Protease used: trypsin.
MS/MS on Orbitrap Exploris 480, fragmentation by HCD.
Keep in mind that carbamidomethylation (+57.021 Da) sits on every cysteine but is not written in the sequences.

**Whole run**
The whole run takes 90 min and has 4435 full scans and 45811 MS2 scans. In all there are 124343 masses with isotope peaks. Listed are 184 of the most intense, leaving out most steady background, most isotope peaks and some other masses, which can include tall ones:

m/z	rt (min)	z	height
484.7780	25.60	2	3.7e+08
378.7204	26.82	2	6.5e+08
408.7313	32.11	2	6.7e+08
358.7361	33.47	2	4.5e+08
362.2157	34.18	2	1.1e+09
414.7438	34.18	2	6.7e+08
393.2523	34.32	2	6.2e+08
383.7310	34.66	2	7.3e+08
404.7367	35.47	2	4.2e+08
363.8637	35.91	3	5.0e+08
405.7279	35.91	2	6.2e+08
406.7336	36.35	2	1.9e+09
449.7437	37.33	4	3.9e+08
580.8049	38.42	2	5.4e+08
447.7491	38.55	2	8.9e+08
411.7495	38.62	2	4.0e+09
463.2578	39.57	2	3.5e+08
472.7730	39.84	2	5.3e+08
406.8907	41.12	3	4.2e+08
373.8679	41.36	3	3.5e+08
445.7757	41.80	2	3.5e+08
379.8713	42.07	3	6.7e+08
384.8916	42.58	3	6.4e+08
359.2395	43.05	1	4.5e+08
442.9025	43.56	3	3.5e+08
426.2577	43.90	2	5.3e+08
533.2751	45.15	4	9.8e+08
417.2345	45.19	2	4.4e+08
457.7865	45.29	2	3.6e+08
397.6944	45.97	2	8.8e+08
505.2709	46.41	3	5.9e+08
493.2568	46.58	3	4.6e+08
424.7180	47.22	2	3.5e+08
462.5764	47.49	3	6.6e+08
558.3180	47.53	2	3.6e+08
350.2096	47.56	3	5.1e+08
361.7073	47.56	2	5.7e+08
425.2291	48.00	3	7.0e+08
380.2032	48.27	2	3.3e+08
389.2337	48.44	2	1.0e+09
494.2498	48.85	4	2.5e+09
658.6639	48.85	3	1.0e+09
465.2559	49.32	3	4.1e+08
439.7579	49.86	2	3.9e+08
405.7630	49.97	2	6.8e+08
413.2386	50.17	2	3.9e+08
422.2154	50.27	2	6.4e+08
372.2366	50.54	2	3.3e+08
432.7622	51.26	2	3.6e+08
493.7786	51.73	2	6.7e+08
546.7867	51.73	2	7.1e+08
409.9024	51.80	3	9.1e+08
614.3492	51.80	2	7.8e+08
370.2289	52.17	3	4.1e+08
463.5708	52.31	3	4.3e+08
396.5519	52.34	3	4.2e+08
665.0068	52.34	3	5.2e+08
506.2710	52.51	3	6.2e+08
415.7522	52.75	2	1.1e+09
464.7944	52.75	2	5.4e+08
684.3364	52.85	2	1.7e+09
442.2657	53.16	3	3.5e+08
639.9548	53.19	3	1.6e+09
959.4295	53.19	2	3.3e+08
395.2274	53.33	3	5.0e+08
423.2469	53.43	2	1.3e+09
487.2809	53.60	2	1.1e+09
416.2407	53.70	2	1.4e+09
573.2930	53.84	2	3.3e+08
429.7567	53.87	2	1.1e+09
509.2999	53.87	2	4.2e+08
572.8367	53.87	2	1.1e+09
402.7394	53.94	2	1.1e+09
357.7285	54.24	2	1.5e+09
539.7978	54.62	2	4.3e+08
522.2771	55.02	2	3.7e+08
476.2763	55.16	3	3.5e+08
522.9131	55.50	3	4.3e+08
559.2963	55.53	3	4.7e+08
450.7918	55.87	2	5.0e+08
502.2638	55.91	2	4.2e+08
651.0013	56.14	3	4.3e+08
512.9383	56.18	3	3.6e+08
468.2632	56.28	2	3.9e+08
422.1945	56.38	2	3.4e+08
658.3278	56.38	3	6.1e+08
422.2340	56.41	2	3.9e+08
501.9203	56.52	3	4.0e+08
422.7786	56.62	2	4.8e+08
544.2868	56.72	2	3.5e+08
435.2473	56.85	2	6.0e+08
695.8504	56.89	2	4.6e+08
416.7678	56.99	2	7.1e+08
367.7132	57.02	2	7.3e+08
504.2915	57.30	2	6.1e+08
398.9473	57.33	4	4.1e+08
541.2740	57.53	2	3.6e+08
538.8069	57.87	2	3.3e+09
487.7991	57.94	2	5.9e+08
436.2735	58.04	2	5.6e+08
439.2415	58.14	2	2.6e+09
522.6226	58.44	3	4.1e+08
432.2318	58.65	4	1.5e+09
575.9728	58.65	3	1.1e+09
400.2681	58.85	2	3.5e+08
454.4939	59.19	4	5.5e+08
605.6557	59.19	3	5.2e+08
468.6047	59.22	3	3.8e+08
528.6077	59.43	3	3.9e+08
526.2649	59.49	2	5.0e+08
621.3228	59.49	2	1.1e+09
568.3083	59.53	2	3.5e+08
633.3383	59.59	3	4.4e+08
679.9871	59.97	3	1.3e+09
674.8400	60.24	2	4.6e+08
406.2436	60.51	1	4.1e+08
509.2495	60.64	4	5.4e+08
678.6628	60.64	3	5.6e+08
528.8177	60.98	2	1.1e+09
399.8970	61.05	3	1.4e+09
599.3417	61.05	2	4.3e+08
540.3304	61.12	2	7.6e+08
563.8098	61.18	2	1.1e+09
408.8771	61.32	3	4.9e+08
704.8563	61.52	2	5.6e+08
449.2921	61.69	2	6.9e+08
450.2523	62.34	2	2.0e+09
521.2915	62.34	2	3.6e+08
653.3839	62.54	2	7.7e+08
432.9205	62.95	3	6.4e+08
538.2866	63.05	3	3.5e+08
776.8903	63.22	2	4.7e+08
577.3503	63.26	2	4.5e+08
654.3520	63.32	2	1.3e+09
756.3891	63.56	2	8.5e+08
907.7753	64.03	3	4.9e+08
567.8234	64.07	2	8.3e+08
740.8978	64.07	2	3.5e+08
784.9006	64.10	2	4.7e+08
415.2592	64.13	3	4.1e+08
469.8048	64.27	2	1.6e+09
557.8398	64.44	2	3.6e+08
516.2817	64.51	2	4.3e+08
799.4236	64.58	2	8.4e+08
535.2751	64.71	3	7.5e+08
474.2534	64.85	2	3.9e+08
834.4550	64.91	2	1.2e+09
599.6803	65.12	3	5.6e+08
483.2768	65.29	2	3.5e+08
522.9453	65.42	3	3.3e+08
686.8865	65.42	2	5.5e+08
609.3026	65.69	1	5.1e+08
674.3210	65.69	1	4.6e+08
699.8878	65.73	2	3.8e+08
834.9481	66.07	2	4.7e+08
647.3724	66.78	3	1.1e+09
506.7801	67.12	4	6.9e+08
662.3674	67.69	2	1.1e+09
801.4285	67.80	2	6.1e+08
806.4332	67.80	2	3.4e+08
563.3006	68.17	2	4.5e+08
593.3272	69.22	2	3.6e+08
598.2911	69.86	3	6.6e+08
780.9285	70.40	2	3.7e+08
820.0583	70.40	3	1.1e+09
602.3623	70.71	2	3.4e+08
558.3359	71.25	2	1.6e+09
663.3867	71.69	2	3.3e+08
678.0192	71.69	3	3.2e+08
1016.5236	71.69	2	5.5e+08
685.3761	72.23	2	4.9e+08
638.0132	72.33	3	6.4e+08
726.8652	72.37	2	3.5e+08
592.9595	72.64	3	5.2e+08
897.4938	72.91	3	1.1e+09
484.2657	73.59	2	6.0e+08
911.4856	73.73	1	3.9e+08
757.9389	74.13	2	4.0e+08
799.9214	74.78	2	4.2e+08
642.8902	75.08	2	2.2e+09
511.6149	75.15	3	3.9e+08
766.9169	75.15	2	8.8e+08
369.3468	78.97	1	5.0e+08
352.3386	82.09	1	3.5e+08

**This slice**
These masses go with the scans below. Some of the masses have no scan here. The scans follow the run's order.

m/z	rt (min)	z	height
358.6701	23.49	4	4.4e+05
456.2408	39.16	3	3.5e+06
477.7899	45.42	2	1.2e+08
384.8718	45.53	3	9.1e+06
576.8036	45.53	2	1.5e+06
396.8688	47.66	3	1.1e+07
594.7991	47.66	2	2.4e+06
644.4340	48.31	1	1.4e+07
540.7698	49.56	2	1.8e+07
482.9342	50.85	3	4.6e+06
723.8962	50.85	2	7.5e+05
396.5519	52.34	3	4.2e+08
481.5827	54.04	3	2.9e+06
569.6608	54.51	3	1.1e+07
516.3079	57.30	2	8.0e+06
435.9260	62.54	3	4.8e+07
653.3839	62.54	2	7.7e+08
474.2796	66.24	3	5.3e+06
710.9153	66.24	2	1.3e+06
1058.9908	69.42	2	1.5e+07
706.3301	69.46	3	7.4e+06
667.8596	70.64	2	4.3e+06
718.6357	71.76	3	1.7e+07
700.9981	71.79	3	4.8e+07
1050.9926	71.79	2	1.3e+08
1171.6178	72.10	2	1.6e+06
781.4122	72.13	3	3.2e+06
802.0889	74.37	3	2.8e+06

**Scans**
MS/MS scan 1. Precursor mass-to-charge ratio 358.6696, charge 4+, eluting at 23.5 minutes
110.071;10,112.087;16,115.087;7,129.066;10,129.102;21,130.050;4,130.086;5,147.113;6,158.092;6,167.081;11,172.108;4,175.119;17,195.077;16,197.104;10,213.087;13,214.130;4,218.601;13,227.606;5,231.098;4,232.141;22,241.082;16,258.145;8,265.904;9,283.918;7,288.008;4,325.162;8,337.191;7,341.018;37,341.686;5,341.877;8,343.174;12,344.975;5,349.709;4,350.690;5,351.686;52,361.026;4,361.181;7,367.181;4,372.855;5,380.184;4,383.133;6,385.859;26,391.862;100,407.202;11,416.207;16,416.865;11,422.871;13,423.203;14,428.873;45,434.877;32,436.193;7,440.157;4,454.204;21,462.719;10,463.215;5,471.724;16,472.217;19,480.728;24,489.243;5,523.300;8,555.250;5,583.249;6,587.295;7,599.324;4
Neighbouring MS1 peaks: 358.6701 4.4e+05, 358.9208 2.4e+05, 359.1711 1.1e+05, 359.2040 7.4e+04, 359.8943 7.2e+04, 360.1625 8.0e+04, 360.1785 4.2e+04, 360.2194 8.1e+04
Peak assignments: no assignments
ID: unknown

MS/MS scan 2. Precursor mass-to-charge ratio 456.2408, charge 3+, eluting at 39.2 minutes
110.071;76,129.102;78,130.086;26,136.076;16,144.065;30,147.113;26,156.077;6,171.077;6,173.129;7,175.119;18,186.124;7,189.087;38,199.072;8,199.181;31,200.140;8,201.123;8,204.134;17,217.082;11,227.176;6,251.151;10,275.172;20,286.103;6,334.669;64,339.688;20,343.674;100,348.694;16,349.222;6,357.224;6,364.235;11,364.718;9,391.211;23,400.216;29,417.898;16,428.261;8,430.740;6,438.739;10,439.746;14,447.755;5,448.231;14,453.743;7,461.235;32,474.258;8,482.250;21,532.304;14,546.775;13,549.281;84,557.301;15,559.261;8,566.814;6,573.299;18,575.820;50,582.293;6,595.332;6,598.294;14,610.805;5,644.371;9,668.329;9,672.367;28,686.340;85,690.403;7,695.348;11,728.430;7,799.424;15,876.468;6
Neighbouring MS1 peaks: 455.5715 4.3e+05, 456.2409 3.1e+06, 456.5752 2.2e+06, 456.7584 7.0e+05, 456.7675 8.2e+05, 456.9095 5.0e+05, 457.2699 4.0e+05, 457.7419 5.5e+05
Peak assignments:
147.113 → y1 +K
204.134 → y2 +G
275.172 → y3 +A
461.235 → y5 +GE
598.294 → y6 +H
695.348 → y7 +P
532.304 → y10^2 +LRV
575.820 → y11^2 +S
417.898 → y12^3 +T
217.082 → b2 +DT
573.299 → b5 +SLR
672.367 → b6 +V
453.743 → b8^2 +PH
482.250 → b9^2 +G
546.775 → b10^2 +E
582.293 → b11^2 +A
610.805 → b12^2 +G
129.102 → y1-H2O
130.086 → y1-NH3
186.124 → y2-H2O
566.814 → y11-H2O^2
199.072 → b2-H2O
286.103 → b3-H2O
189.087 → a2
644.371 → a6
357.224 → internal-SLR
391.211 → internal-VPHG
110.071 → immonium H
ID: DTSLRVPHGEAGK (very strong, 99%)
Further peaks fit a co-eluting peptide: ILHTCIR [z=2] - y1 175.119, b2 227.176, b3 364.235, y3 448.231, y4 549.281, y5 686.340, y6 799.424

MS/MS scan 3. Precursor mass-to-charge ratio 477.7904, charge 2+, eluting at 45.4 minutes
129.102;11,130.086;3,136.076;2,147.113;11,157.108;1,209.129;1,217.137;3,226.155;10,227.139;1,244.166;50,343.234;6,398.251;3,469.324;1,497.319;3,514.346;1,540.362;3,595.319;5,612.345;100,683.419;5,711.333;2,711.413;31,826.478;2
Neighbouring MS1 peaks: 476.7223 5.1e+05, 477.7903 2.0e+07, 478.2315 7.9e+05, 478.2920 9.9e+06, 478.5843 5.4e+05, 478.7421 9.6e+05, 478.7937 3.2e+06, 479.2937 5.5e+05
Peak assignments:
147.113 → y1 +K
244.166 → y2 +P
343.234 → y3 +V
398.251 → b4
497.319 → b5 +V
612.345 → b6 +D
711.413 → b7 +V
129.102 → y1-H2O
130.086 → y1-NH3
226.155 → y2-H2O
227.139 → y2-NH3
595.319 → b6-NH3
469.324 → a5
683.419 → a7
ID: RGIAVDVPK (very strong, 99%)

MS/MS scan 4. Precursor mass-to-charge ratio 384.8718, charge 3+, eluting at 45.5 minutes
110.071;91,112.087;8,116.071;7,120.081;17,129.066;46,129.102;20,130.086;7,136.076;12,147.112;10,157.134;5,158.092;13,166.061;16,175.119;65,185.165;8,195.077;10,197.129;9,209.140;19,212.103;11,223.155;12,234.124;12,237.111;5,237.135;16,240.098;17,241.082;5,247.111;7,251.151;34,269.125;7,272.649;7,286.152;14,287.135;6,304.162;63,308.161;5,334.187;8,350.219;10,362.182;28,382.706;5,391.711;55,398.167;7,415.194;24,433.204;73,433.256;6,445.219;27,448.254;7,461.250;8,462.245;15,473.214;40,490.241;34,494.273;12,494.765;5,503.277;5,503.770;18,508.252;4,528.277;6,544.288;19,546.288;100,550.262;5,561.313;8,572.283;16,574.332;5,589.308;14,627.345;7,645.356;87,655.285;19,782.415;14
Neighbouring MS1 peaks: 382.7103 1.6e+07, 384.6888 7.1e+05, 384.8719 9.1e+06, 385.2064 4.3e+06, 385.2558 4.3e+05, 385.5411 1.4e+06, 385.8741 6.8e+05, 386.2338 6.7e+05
Peak assignments:
175.119 → y1 +R
304.162 → y2 +E
433.204 → y3 +E
546.288 → y4 +L
645.356 → y5 +V
782.415 → y6 +H
391.711 → y6^2
448.254 → y7^2 +L
508.252 → b4
158.092 → y1-NH3
286.152 → y2-H2O
287.135 → y2-NH3
415.194 → y3-H2O
528.277 → y4-H2O
627.345 → y5-H2O
382.706 → y6-H2O^2
503.277 → y8-H2O^2
503.770 → y8-NH3^2
240.098 → b2-H2O
241.082 → b2-NH3
490.241 → b4-H2O
589.308 → b5-H2O
209.140 → internal-HV-CO
223.155 → internal-LH-CO
237.135 → internal-HV
251.151 → internal-LH
350.219 → internal-LHV
110.071 → immonium H
112.087 → immonium R-NH3
ID: EQLHVLEER (very strong, 99%)

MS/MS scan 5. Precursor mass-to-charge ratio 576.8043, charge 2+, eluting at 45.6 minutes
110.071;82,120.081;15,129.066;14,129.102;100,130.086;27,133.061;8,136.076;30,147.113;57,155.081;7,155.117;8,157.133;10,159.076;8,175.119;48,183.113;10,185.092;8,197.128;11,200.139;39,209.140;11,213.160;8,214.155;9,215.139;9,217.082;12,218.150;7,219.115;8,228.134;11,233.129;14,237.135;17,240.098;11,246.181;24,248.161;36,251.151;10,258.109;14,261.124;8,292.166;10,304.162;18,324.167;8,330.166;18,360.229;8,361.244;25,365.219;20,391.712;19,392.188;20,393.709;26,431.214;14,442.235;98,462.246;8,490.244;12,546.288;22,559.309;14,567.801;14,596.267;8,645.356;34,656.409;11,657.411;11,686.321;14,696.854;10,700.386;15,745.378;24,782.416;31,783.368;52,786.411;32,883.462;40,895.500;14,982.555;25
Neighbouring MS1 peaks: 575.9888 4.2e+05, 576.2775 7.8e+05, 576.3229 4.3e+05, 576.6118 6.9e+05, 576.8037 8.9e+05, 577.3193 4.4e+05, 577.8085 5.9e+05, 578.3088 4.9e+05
Same neutral mass as scan 4, in a different charge state and at about the same time. The peaks in common include that scan's y1, y2, y4, y5, y6 and y6^2.
Peak assignments:
175.119 → y1 +R
304.162 → y2 +E
546.288 → y4 +LE
645.356 → y5 +V
782.416 → y6 +H
391.712 → y6^2
895.500 → y7 +L
258.109 → b2 +EQ
240.098 → b2-H2O
490.244 → b4-H2O
567.801 → p-H2O^2
110.071 → immonium H
ID: EQLHVLEER (very strong, 99%)

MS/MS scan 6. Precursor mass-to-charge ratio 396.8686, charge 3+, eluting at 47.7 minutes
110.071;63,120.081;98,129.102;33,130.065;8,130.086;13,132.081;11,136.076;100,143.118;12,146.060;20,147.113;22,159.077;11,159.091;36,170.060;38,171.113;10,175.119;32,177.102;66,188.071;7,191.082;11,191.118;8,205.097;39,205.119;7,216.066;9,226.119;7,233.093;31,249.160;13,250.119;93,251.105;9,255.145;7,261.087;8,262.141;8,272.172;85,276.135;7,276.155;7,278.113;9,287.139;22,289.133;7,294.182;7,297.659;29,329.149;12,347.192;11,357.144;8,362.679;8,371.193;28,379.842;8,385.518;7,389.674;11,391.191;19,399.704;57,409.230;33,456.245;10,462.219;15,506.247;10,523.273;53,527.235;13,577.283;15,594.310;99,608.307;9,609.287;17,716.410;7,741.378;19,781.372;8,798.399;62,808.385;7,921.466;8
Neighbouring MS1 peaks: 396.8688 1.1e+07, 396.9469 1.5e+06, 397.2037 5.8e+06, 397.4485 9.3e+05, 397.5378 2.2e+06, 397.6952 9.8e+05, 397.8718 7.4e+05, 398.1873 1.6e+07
Peak assignments:
175.119 → y1 +R
272.172 → y2 +P
409.230 → y3 +H
205.119 → y3^2
523.273 → y4 +N
262.141 → y4^2
594.310 → y5 +A
297.659 → y5^2
741.378 → y6 +F
371.193 → y6^2
798.399 → y7 +G
399.704 → y7^2
456.245 → y8^2 +L
278.113 → b2 +NY
255.145 → y2-NH3
506.247 → y4-NH3
362.679 → y6-NH3^2
781.372 → y7-NH3
261.087 → b2-NH3
250.119 → a2
143.118 → internal-LG-CO
171.113 → internal-LG
177.102 → internal-GF-CO
205.097 → internal-GF
276.135 → internal-GFA
110.071 → immonium H
120.081 → immonium F
136.076 → immonium Y
ID: NYLGFANHPR (very strong, 99%)

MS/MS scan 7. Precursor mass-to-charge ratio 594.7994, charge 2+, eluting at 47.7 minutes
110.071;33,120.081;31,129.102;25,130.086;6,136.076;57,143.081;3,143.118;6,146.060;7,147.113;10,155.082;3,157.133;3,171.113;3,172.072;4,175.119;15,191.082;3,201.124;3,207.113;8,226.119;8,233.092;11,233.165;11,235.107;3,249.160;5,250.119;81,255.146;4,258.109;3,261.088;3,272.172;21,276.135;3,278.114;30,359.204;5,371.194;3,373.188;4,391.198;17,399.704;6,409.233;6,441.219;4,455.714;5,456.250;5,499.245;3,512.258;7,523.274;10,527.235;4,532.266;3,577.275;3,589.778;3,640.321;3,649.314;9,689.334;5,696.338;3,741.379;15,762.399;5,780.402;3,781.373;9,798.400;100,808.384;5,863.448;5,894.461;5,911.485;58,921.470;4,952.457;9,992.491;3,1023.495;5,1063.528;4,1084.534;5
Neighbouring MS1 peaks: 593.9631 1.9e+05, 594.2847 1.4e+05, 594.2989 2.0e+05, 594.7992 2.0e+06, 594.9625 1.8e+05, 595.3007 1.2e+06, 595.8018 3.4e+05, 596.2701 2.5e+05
Same neutral mass as scan 6, in a different charge state and at about the same time. Shared peaks include scan 6's y2, y3, y4, y6, y6^2, y7, y7^2 and y8^2.
Peak assignments:
175.119 → y1 +R
272.172 → y2 +P
409.233 → y3 +H
523.274 → y4 +N
741.379 → y6 +FA
371.194 → y6^2
798.400 → y7 +G
399.704 → y7^2
911.485 → y8 +L
456.250 → y8^2
278.114 → b2 +NY
391.198 → b3 +L
255.146 → y2-NH3
781.373 → y7-NH3
894.461 → y8-NH3
261.088 → b2-NH3
373.188 → b3-H2O
577.275 → b5-H2O
250.119 → a2
143.118 → internal-LG-CO
171.113 → internal-LG
276.135 → internal-GFA
110.071 → immonium H
120.081 → immonium F
136.076 → immonium Y
ID: NYLGFANHPR (very strong, 99%)

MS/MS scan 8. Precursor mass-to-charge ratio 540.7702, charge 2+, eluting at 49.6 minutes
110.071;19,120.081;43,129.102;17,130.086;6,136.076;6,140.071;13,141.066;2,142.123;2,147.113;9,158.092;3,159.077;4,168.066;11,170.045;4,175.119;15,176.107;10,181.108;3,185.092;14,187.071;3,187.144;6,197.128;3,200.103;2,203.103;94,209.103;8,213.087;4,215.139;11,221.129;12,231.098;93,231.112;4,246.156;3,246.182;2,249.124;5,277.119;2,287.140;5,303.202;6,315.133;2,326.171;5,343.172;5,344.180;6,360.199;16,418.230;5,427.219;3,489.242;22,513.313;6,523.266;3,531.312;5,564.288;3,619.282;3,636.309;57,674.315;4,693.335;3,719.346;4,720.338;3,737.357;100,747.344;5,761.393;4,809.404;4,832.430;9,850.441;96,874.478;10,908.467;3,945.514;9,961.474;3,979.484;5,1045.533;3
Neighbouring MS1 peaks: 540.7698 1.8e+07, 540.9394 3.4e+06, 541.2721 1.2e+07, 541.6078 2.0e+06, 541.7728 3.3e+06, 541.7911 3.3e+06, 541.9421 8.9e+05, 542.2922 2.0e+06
Peak assignments:
175.119 → y1 +R
246.156 → y2 +A
360.199 → y3 +N
489.242 → y4 +E
636.309 → y5 +F
737.357 → y6 +T
850.441 → y7 +L
979.484 → y8 +E
231.098 → b2 +TE
344.180 → b3 +L
158.092 → y1-NH3
343.172 → y3-NH3
619.282 → y5-NH3
719.346 → y6-H2O
832.430 → y7-H2O
961.474 → y8-H2O
213.087 → b2-H2O
326.171 → b3-H2O
427.219 → b4-H2O
203.103 → a2
187.144 → internal-LT-CO
197.128 → internal-LT-H2O
215.139 → internal-LT
221.129 → internal-TF-CO
231.112 → internal-TF-H2O
249.124 → internal-TF
277.119 → internal-FE
120.081 → immonium F
ID: TELTFENAR (very strong, 99%)

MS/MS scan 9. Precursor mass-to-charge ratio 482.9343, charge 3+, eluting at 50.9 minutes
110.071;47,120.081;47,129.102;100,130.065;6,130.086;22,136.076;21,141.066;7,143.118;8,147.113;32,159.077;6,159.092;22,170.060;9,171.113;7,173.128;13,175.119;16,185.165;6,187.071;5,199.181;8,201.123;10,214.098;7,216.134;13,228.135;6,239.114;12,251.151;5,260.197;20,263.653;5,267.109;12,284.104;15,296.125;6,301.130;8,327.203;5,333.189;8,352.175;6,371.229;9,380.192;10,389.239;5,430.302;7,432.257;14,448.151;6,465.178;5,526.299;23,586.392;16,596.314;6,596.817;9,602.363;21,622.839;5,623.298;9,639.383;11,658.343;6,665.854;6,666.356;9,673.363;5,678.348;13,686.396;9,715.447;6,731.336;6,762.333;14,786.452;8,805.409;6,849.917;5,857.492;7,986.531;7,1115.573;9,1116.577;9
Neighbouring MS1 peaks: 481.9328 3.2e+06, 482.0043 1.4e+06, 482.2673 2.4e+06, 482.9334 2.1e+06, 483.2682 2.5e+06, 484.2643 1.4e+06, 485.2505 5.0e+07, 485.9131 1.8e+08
Peak assignments:
147.113 → y1 +K
260.197 → y2 +I
430.302 → y4 +AV
586.392 → y6 +GV
371.229 → b3 +KIE
762.333 → b6 +M[+15.9949]ED
129.102 → y1-H2O
130.086 → y1-NH3
ID: KIEM[+15.9949]EDVGVAVIK (strong, 90%)

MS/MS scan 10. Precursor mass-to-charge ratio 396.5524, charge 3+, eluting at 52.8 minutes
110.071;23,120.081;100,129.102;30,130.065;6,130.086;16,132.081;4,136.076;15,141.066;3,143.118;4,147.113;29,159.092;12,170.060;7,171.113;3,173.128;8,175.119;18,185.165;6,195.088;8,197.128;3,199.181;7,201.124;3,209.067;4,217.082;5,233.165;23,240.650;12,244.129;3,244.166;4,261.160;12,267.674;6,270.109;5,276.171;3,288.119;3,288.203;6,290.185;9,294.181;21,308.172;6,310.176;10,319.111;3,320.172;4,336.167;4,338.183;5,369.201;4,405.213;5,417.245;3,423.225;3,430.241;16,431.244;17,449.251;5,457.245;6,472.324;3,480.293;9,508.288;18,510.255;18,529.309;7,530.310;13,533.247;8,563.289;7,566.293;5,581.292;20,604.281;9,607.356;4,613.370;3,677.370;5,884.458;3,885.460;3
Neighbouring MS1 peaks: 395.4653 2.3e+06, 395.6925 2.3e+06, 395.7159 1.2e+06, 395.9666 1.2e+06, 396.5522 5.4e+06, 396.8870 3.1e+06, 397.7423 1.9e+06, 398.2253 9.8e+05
Peak assignments:
147.113 → y1 +K
581.292 → y5
508.288 → b4
607.356 → b5 +V
129.102 → y1-H2O
130.086 → y1-NH3
369.201 → b6-NH3^2
480.293 → a4
270.109 → internal-GTE-H2O
288.119 → internal-GTE
405.213 → internal-VFGT
110.071 → immonium H
120.081 → immonium F
ID: KHIEVFGTEK (moderate, 65%)

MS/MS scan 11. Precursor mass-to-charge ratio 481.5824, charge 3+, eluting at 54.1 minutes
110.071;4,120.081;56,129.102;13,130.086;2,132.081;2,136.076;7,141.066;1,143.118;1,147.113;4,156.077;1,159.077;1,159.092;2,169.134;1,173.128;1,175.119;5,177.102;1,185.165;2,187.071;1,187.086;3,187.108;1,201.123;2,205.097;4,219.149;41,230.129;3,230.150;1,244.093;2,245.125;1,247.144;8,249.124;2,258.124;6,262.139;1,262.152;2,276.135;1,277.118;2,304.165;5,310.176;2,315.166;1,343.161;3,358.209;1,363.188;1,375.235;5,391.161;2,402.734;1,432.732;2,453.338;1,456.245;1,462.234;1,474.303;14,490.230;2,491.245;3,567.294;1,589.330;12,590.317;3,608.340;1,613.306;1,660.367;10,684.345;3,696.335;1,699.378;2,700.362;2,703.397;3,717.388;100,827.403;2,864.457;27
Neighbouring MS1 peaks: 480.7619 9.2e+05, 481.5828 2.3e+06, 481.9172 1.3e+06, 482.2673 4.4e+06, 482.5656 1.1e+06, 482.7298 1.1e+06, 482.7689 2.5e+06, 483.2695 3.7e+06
Peak assignments:
147.113 → y1 +K
310.176 → y2 +Y
567.294 → y4 +AW
696.335 → y5 +E
129.102 → y1-H2O
130.086 → y1-NH3
136.076 → immonium Y
159.092 → immonium W
ID: LKDGAVYEAWYK (moderate, 75%)
Further peaks fit a co-eluting peptide: VFGADVISR [z=2] - y1 175.119, b2 247.144, y2 262.152, b3 304.165, y3 375.235, y4 474.303, b5 490.230, y5 589.330, y6 660.367, y7 717.388, y8 864.457

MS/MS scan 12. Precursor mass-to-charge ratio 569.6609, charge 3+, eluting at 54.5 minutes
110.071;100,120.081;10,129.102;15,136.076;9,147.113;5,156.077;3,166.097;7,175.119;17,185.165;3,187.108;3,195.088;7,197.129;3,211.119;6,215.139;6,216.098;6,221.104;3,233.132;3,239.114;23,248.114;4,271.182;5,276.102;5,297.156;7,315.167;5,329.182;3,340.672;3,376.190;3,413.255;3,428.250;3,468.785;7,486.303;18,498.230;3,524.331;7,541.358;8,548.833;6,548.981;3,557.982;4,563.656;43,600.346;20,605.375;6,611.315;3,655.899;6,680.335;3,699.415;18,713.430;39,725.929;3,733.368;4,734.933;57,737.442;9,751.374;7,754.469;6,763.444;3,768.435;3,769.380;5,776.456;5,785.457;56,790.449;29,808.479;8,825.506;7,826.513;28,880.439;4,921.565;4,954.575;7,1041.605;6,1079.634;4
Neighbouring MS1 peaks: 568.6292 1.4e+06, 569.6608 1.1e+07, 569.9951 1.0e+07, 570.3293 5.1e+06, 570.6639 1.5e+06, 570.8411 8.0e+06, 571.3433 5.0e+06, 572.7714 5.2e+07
Peak assignments:
175.119 → y1 +R
541.358 → y4 +PLR
271.182 → y4^2
754.469 → y7 +GGV
825.506 → y8 +A
413.255 → y8^2
548.833 → y11^2 +SAL
605.375 → y12^2 +L
655.899 → y13^2 +T
699.415 → y14^2 +S
734.933 → y15^2 +A
785.457 → y16^2 +T
239.114 → b2 +HT
498.230 → b5 +AST
611.315 → b6 +L
769.380 → b8 +SA
524.331 → y4-NH3
737.442 → y7-NH3
808.479 → y8-NH3
921.565 → y9-NH3
1079.634 → y11-NH3
725.929 → y15-H2O^2
776.456 → y16-H2O^2
221.104 → b2-H2O
297.156 → b6-H2O^2
680.335 → b7-H2O
340.672 → b7-H2O^2
751.374 → b8-H2O
376.190 → b8-H2O^2
211.119 → a2
563.656 → p-H2O^3
197.129 → internal-VP
215.139 → internal-TL
110.071 → immonium H
ID: HTASTLSALAGGVPLRR (very strong, 99%)

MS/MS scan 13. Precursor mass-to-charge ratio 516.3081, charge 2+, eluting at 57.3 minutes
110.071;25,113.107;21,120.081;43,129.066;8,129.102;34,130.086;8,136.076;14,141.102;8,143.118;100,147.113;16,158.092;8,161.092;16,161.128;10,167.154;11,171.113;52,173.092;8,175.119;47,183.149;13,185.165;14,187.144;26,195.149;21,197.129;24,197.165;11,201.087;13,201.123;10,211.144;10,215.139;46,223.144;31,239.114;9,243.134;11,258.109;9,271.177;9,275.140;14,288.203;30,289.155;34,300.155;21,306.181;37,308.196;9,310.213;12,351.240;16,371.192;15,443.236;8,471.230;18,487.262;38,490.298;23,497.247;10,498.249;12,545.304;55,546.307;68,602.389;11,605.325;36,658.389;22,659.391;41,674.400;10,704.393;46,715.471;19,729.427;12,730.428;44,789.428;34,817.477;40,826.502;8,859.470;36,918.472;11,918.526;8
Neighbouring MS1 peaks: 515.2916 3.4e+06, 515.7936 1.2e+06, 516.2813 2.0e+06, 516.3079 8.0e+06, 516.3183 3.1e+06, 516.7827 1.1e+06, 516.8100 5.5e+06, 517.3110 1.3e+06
Peak assignments:
175.119 → y1 +R
288.203 → y2 +L
490.298 → y4 +TT
605.325 → y5 +D
704.393 → y6 +V
817.477 → y7 +I
918.526 → y8 +T
215.139 → b2 +LT
158.092 → y1-NH3
271.177 → y2-NH3
197.129 → b2-H2O
310.213 → b3-H2O
187.144 → a2
ID: LTIVDTTLR (very strong, 99%)

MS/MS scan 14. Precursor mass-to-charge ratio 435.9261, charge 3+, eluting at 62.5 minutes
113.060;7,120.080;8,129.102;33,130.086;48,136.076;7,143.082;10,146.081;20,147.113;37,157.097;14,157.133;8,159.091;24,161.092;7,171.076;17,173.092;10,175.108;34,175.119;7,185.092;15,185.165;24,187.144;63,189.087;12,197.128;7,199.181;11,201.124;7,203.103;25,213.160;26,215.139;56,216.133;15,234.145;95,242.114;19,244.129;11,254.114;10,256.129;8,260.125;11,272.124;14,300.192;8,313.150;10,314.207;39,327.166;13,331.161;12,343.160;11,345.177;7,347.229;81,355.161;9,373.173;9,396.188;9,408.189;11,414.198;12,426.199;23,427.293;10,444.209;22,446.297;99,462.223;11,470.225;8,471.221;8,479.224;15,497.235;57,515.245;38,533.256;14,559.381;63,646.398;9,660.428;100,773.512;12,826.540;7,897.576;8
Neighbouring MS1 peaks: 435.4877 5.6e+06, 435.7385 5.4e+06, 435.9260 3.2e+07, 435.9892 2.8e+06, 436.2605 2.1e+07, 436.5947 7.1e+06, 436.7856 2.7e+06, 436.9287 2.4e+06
Peak assignments:
147.113 → y1 +K
234.145 → y2 +S
347.229 → y3 +L
446.297 → y4 +V
559.381 → y5 +L
660.428 → y6 +T
773.512 → y7 +I
203.103 → b2 +TT
462.223 → b5 +STA
533.256 → b6 +A
129.102 → y1-H2O
130.086 → y1-NH3
216.133 → y2-H2O
215.139 → y4-NH3^2
826.540 → y8-H2O
897.576 → y9-H2O
185.092 → b2-H2O
272.124 → b3-H2O
373.173 → b4-H2O
444.209 → b5-H2O
515.245 → b6-H2O
175.108 → a2
143.082 → internal-AA
161.092 → internal-TS-CO
171.076 → internal-TS-H2O
173.092 → internal-TA
185.165 → internal-LV-CO
189.087 → internal-TS
201.124 → internal-LS
213.160 → internal-LV
242.114 → internal-STA-H2O
244.129 → internal-TAA
260.125 → internal-STA
300.192 → internal-VLS
314.207 → internal-TLV
331.161 → internal-STAA
427.293 → internal-ITLV
ID: TTSTAAITLVLSK (very strong, 99%)

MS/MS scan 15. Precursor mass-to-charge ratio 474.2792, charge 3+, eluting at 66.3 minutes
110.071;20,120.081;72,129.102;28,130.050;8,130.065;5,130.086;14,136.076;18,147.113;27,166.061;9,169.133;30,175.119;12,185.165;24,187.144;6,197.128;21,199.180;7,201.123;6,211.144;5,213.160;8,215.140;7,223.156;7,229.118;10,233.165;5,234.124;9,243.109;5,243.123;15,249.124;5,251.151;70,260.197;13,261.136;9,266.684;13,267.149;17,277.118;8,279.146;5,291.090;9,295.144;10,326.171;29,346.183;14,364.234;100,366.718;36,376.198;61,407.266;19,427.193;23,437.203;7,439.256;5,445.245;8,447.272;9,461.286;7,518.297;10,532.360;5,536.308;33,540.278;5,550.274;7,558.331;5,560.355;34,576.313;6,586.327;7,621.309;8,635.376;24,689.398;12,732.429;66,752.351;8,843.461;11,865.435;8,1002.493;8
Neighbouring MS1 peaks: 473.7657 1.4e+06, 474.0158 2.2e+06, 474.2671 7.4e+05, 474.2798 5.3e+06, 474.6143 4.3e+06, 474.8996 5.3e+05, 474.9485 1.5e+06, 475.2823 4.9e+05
Peak assignments:
147.113 → y1 +K
260.197 → y2 +L
407.266 → y3 +F
536.308 → y4 +E
635.376 → y5 +V
732.429 → y6 +P
366.718 → y6^2
251.151 → b2 +IH
364.234 → b3 +I
461.286 → b4 +P
560.355 → b5 +V
689.398 → b6 +E
129.102 → y1-H2O
130.086 → y1-NH3
518.297 → y4-H2O
843.461 → y7-H2O
223.156 → a2
532.360 → a5
169.133 → internal-PV-CO
197.128 → internal-PV
201.123 → internal-VE-CO
211.144 → internal-IP
229.118 → internal-VE
249.124 → internal-EF-CO
277.118 → internal-EF
326.171 → internal-PVE
439.256 → internal-IPVE
447.272 → internal-HIPV
586.327 → internal-PVEFL
110.071 → immonium H
120.081 → immonium F
ID: IHIPVEPVEFLK (very strong, 99%)
Further peaks fit a co-eluting peptide: VILTGGIVHHLMAGFGGGR [z=4] - y1 175.119, b2 213.160, y4 346.183, y6 550.274, y7 621.309, y8 752.351, y9 865.435, y10 1002.493

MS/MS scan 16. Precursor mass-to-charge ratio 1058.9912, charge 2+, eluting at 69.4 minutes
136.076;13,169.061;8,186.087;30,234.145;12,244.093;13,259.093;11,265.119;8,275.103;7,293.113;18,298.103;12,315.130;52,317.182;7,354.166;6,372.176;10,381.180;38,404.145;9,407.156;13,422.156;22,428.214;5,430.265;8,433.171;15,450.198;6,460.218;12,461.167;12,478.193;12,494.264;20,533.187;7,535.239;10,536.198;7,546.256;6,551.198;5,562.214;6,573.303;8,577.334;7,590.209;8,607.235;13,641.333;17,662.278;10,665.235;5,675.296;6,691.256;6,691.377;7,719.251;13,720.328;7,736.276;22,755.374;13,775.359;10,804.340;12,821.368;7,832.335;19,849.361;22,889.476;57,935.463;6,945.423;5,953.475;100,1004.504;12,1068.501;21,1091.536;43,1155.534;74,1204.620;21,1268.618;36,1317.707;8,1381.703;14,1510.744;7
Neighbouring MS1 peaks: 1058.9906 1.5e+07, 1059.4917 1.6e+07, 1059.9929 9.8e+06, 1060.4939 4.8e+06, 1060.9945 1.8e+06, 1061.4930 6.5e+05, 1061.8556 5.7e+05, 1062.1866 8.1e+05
Peak assignments:
234.145 → y2 +SK
381.180 → y3 +M[+15.9949]
494.264 → y4 +I
641.333 → y5 +F
755.374 → y6 +N
953.475 → y8 +PT
1068.501 → y9 +D
1155.534 → y10 +S
1268.618 → y11 +I
1381.703 → y12 +L
1510.744 → y13 +E
186.087 → b2 +AN
315.130 → b3 +E
478.193 → b4 +Y
607.235 → b5 +E
736.276 → b6 +E
849.361 → b7 +L
317.182 → y3-CH4SO
430.265 → y4-CH4SO
577.334 → y5-CH4SO
691.377 → y6-CH4SO
889.476 → y8-CH4SO
935.463 → y8-H2O
1004.504 → y9-CH4SO
1091.536 → y10-CH4SO
1204.620 → y11-CH4SO
1317.707 → y12-CH4SO
169.061 → b2-NH3
298.103 → b3-NH3
461.167 → b4-NH3
590.209 → b5-NH3
719.251 → b6-NH3
832.335 → b7-NH3
945.423 → b8-NH3
450.198 → a4
821.368 → a7
244.093 → internal-NE
259.093 → internal-EE
265.119 → internal-EY-CO
275.103 → internal-EY-H2O
293.113 → internal-EY
354.166 → internal-EEL-H2O
372.176 → internal-EEL
404.145 → internal-EYE-H2O
407.156 → internal-NEY
422.156 → internal-EYE
460.218 → internal-PTNF
535.239 → internal-YEEL
536.198 → internal-NEYE
551.198 → internal-EYEE
573.303 → internal-PTNFI
136.076 → immonium Y
ID: ANEYEELISDPTNFIM[+15.9949]SK (very strong, 99%)

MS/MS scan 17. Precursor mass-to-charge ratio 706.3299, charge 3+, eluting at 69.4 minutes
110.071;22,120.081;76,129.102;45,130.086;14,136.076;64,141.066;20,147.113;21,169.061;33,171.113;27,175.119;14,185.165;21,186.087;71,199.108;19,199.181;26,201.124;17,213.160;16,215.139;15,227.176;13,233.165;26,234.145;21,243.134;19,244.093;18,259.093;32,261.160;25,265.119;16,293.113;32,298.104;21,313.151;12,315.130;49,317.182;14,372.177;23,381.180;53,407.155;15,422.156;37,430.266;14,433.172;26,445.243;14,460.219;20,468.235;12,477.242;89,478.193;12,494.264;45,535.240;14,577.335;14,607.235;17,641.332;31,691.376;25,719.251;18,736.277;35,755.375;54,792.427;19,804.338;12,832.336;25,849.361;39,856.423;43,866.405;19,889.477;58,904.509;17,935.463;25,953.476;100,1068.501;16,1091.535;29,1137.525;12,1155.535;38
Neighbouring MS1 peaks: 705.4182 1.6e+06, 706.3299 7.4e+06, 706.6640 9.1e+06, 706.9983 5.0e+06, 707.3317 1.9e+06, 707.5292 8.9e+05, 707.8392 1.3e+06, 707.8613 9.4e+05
Same neutral mass as scan 16, in a different charge state and at about the same time. The peaks in common include scan 16's y2, y3, y4, y5, y6, y8, y9 and y10.
Peak assignments:
147.113 → y1 +K
234.145 → y2 +S
381.180 → y3 +M[+15.9949]
494.264 → y4 +I
641.332 → y5 +F
755.375 → y6 +N
856.423 → y7 +T
953.476 → y8 +P
477.242 → y8^2
1068.501 → y9 +D
1155.535 → y10 +S
186.087 → b2 +AN
315.130 → b3 +E
478.193 → b4 +Y
607.235 → b5 +E
736.277 → b6 +E
849.361 → b7 +L
129.102 → y1-H2O
130.086 → y1-NH3
317.182 → y3-CH4SO
430.266 → y4-CH4SO
577.335 → y5-CH4SO
691.376 → y6-CH4SO
792.427 → y7-CH4SO
889.477 → y8-CH4SO
935.463 → y8-H2O
445.243 → y8-CH4SO^2
468.235 → y8-H2O^2
1091.535 → y10-CH4SO
1137.525 → y10-H2O
169.061 → b2-NH3
298.104 → b3-NH3
719.251 → b6-NH3
832.336 → b7-NH3
171.113 → internal-PT-CO
199.108 → internal-PT
199.181 → internal-LI-CO
201.124 → internal-IS
215.139 → internal-EL-CO
227.176 → internal-LI
233.165 → internal-FI-CO
243.134 → internal-EL
244.093 → internal-NE
259.093 → internal-EE
261.160 → internal-FI
265.119 → internal-EY-CO
293.113 → internal-EY
313.151 → internal-PTN
372.177 → internal-EEL
407.155 → internal-NEY
422.156 → internal-EYE
460.219 → internal-PTNF
535.240 → internal-YEEL
120.081 → immonium F
136.076 → immonium Y
ID: ANEYEELISDPTNFIM[+15.9949]SK (very strong, 99%)

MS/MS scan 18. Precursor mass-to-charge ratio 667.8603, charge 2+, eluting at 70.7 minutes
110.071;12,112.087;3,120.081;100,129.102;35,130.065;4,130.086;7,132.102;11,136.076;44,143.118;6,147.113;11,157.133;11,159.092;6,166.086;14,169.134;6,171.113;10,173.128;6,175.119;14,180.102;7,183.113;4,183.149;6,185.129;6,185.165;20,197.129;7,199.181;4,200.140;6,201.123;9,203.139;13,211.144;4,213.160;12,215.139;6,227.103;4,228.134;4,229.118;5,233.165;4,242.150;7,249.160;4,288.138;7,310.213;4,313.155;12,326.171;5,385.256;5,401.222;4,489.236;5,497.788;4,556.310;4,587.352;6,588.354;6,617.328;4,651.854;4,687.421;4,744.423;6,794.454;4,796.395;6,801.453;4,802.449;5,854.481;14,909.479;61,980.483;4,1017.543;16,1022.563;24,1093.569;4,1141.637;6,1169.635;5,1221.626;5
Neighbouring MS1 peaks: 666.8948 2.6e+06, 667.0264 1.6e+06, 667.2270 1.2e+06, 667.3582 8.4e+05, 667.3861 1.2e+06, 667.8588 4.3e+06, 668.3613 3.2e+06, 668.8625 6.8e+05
Peak assignments:
166.086 → y1 +F
313.155 → y2 +F
980.483 → y8
1093.569 → y9 +L
1221.626 → y11 +GA
171.113 → b2 +IG
242.150 → b3 +A
794.454 → b8
909.479 → b9 +D
1022.563 → b10 +I
1169.635 → b11 +F
143.118 → a2
1141.637 → a11
112.087 → immonium R-NH3
120.081 → immonium F
ID: IGALARPDDIFF (very strong, 99%)

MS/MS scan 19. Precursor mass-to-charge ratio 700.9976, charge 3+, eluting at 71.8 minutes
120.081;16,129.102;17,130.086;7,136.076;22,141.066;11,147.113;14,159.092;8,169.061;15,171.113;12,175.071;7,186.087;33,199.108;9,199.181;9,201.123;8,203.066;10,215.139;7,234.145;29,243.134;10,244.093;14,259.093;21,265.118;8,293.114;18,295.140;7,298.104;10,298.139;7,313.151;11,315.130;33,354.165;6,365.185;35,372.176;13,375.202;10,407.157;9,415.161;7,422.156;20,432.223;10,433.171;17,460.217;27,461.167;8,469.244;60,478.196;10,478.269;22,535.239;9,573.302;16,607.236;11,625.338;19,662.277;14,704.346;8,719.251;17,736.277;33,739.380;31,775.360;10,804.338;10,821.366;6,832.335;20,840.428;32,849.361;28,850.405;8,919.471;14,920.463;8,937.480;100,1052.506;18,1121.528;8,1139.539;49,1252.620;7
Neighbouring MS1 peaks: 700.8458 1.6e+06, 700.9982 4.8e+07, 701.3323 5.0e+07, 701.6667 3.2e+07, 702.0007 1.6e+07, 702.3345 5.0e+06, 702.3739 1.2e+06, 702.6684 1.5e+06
Against scan 16, the neutral mass is about 16.00 Da lighter. Recurring here: scan 16's b2, b3, b4, b5, b6, b7 and y2. Shifted by that mass: that scan's y3 to 365.185, y4 to 478.269, y5 to 625.338, y6 to 739.380, y8 to 937.480.
Peak assignments:
147.113 → y1 +K
234.145 → y2 +S
365.185 → y3 +M
478.269 → y4 +I
625.338 → y5 +F
739.380 → y6 +N
840.428 → y7 +T
937.480 → y8 +P
469.244 → y8^2
1052.506 → y9 +D
1139.539 → y10 +S
1252.620 → y11 +I
186.087 → b2 +AN
315.130 → b3 +E
478.196 → b4 +Y
607.236 → b5 +E
736.277 → b6 +E
849.361 → b7 +L
129.102 → y1-H2O
130.086 → y1-NH3
919.471 → y8-H2O
1121.528 → y10-H2O
169.061 → b2-NH3
298.104 → b3-NH3
461.167 → b4-NH3
719.251 → b6-NH3
832.335 → b7-NH3
821.366 → a7
171.113 → internal-PT-CO
175.071 → internal-SD-CO
199.108 → internal-PT
201.123 → internal-IS
203.066 → internal-SD
215.139 → internal-EL-CO
243.134 → internal-EL
244.093 → internal-NE
259.093 → internal-EE
265.118 → internal-EY-CO
293.114 → internal-EY
295.140 → internal-PTN-H2O
313.151 → internal-PTN
354.165 → internal-EEL-H2O
372.176 → internal-EEL
375.202 → internal-NFI
407.157 → internal-NEY
422.156 → internal-EYE
460.217 → internal-PTNF
535.239 → internal-YEEL
573.302 → internal-PTNFI
704.346 → internal-PTNFIM
120.081 → immonium F
136.076 → immonium Y
ID: ANEYEELISDPTNFIMSK (very strong, 99%)

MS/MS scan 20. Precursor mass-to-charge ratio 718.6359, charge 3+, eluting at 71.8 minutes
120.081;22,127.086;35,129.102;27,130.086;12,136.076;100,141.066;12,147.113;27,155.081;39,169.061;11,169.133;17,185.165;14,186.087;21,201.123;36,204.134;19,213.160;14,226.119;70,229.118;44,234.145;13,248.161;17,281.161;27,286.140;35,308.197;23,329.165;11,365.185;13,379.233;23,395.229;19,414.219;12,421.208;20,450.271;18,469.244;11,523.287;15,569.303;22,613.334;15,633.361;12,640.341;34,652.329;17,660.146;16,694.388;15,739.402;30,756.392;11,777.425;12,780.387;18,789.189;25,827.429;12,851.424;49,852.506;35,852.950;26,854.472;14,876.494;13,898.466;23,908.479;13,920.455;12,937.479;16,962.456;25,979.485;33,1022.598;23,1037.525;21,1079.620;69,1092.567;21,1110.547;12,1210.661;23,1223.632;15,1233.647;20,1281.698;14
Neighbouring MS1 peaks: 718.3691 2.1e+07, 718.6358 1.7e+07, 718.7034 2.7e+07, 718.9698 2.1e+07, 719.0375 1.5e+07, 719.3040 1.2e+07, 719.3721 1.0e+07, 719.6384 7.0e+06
Peak assignments:
147.113 → y1 +K
234.145 → y2 +S
365.185 → y3 +M
937.479 → y8
469.244 → y8^2
186.087 → b2 +AN
660.146 → b5 +E[+52.9115]YE
789.189 → b6 +E
129.102 → y1-H2O
130.086 → y1-NH3
920.455 → y8-NH3
169.061 → b2-NH3
120.081 → immonium F
136.076 → immonium Y
ID: ANEYEELISDPTNFIMSK, carrying an iron(III) ion in place of three protons (+52.911 Da) at an undetermined site (weak, 40%)

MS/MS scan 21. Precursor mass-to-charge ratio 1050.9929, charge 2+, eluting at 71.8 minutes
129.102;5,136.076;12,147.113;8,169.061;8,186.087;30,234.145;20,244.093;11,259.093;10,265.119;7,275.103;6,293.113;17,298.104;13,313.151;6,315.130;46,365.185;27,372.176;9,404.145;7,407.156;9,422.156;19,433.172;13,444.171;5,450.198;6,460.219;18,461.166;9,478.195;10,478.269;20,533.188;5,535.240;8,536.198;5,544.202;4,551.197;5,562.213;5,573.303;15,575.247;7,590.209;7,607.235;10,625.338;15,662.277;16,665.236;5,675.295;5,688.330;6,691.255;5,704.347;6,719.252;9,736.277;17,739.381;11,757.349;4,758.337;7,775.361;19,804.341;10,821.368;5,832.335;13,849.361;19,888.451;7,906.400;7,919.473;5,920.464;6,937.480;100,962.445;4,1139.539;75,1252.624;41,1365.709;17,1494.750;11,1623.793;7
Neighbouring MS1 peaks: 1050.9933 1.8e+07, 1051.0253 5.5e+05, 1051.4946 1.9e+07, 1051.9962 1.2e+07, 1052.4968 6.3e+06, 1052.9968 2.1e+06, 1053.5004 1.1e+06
Same neutral mass as scan 19, in a different charge state and at about the same time. Recurring here: that scan's y2, y3, y4, y5, y6, y8, y10 and y11.
Peak assignments:
147.113 → y1 +K
234.145 → y2 +S
365.185 → y3 +M
478.269 → y4 +I
625.338 → y5 +F
739.381 → y6 +N
937.480 → y8 +PT
1139.539 → y10 +SD
1252.624 → y11 +I
1365.709 → y12 +L
1494.750 → y13 +E
1623.793 → y14 +E
186.087 → b2 +AN
315.130 → b3 +E
478.195 → b4 +Y
607.235 → b5 +E
736.277 → b6 +E
849.361 → b7 +L
962.445 → b8 +I
129.102 → y1-H2O
919.473 → y8-H2O
169.061 → b2-NH3
298.104 → b3-NH3
461.166 → b4-NH3
590.209 → b5-NH3
719.252 → b6-NH3
832.335 → b7-NH3
450.198 → a4
821.368 → a7
244.093 → internal-NE
259.093 → internal-EE
265.119 → internal-EY-CO
275.103 → internal-EY-H2O
293.113 → internal-EY
313.151 → internal-PTN
372.176 → internal-EEL
404.145 → internal-EYE-H2O
407.156 → internal-NEY
422.156 → internal-EYE
460.219 → internal-PTNF
535.240 → internal-YEEL
536.198 → internal-NEYE
551.197 → internal-EYEE
573.303 → internal-PTNFI
704.347 → internal-PTNFIM
136.076 → immonium Y
ID: ANEYEELISDPTNFIMSK (very strong, 99%)

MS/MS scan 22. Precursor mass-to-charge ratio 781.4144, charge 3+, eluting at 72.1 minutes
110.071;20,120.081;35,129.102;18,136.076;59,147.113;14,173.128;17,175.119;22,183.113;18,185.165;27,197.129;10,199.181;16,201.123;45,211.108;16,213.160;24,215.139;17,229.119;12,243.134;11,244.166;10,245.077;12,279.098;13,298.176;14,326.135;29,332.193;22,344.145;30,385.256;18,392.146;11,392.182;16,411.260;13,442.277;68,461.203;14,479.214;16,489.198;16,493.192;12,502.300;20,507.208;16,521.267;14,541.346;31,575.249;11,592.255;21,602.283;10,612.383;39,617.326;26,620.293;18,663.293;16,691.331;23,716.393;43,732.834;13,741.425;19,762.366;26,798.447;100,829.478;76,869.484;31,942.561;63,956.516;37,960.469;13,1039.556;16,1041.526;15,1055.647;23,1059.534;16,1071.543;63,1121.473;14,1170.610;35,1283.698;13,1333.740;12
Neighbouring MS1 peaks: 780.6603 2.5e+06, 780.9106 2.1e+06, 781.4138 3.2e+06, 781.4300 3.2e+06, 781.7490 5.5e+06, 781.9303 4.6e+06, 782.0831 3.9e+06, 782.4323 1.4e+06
Peak assignments:
175.119 → y1 +R
385.256 → y3 +PL
442.277 → y4 +G
541.346 → y5 +V
612.383 → y6 +A
741.425 → y7 +E
798.447 → y8 +G
869.484 → y9 +A
956.516 → y10 +S
1071.543 → y11 +D
1170.610 → y12 +V
1283.698 → y13 +I
201.123 → b2 +VT
691.331 → b6
762.366 → b7 +A
960.469 → b9 +PT
1059.534 → b10 +V
183.113 → b2-H2O
1041.526 → b10-H2O
173.128 → a2
185.165 → internal-VI-CO
213.160 → internal-VI
245.077 → internal-DE
298.176 → internal-PTV
392.146 → internal-DEF
411.260 → internal-PTVI
493.192 → internal-TDEF
120.081 → immonium F
ID: VTDEFVAPTVIVDSAGEAVGPLR (very strong, 99%)
Further peaks fit a co-eluting peptide: EVDYLIIVDAVNAK [z=2] - y1 147.113, b2 229.119, y3 332.193, b3 344.145, y5 502.300, b4 507.208, y6 617.326, b5 620.293, y7 716.393, y8 829.478, y9 942.561, y10 1055.647, y12 1333.740

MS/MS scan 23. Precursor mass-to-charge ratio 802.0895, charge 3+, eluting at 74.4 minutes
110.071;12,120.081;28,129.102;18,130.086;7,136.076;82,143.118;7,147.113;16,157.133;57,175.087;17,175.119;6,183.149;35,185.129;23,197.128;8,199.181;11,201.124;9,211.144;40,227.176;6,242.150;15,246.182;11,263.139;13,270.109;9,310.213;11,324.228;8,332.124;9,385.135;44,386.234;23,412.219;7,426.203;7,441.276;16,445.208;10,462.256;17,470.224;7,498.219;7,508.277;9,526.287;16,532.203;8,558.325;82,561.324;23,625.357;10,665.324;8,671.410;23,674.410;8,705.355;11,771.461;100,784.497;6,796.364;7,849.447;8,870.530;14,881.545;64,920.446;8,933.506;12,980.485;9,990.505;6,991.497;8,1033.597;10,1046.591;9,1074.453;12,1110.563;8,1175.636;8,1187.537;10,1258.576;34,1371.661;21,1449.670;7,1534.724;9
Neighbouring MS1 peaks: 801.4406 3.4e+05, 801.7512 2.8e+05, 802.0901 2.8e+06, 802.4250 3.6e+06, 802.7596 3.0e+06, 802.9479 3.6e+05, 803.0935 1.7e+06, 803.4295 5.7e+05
Peak assignments:
147.113 → y1 +K
246.182 → y2 +V
462.256 → y4 +SE
561.324 → y5 +V
674.410 → y6 +I
771.461 → y7 +P
386.234 → y7^2
870.530 → y8 +V
1033.597 → y9 +Y
1110.563 → y19^2
185.129 → b2 +AL
242.150 → b3 +G
849.447 → b8
980.485 → b9 +M
1258.576 → b11 +YD
1371.661 → b12 +I
1534.724 → b13 +Y
129.102 → y1-H2O
130.086 → y1-NH3
157.133 → a2
183.149 → internal-PI-CO
197.128 → internal-VP
211.144 → internal-PI
263.139 → internal-YV
310.213 → internal-VPI
526.287 → internal-PIVSE
625.357 → internal-PIVSEV
110.071 → immonium H
136.076 → immonium Y
ID: ALGLDELHMYDIYVPIVSEVK (very strong, 99%)

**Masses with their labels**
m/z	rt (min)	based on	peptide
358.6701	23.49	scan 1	unlabelled
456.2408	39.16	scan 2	DTSLRVPHGEAGK
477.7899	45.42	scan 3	RGIAVDVPK
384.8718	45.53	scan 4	EQLHVLEER
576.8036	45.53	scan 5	EQLHVLEER
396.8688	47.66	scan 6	NYLGFANHPR
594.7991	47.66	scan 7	NYLGFANHPR
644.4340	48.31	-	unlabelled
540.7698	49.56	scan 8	TELTFENAR
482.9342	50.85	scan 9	KIEM[+15.9949]EDVGVAVIK
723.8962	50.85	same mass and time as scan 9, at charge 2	KIEM[+15.9949]EDVGVAVIK
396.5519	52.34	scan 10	KHIEVFGTEK (uncertain)
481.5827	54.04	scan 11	LKDGAVYEAWYK (uncertain)
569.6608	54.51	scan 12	HTASTLSALAGGVPLRR
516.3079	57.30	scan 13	LTIVDTTLR
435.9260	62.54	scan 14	TTSTAAITLVLSK
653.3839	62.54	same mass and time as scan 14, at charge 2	TTSTAAITLVLSK
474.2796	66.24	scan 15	IHIPVEPVEFLK
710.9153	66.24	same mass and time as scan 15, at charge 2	IHIPVEPVEFLK
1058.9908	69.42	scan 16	ANEYEELISDPTNFIM[+15.9949]SK
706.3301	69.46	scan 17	ANEYEELISDPTNFIM[+15.9949]SK
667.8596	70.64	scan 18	IGALARPDDIFF
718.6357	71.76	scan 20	ANEYEELISDPTNFIMSK plus an iron(III) ion in place of three protons (+52.911 Da), site not determined (only a guess)
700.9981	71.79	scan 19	ANEYEELISDPTNFIMSK
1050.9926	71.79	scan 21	ANEYEELISDPTNFIMSK
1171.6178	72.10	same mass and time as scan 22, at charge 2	VTDEFVAPTVIVDSAGEAVGPLR
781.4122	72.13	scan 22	VTDEFVAPTVIVDSAGEAVGPLR
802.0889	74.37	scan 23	ALGLDELHMYDIYVPIVSEVK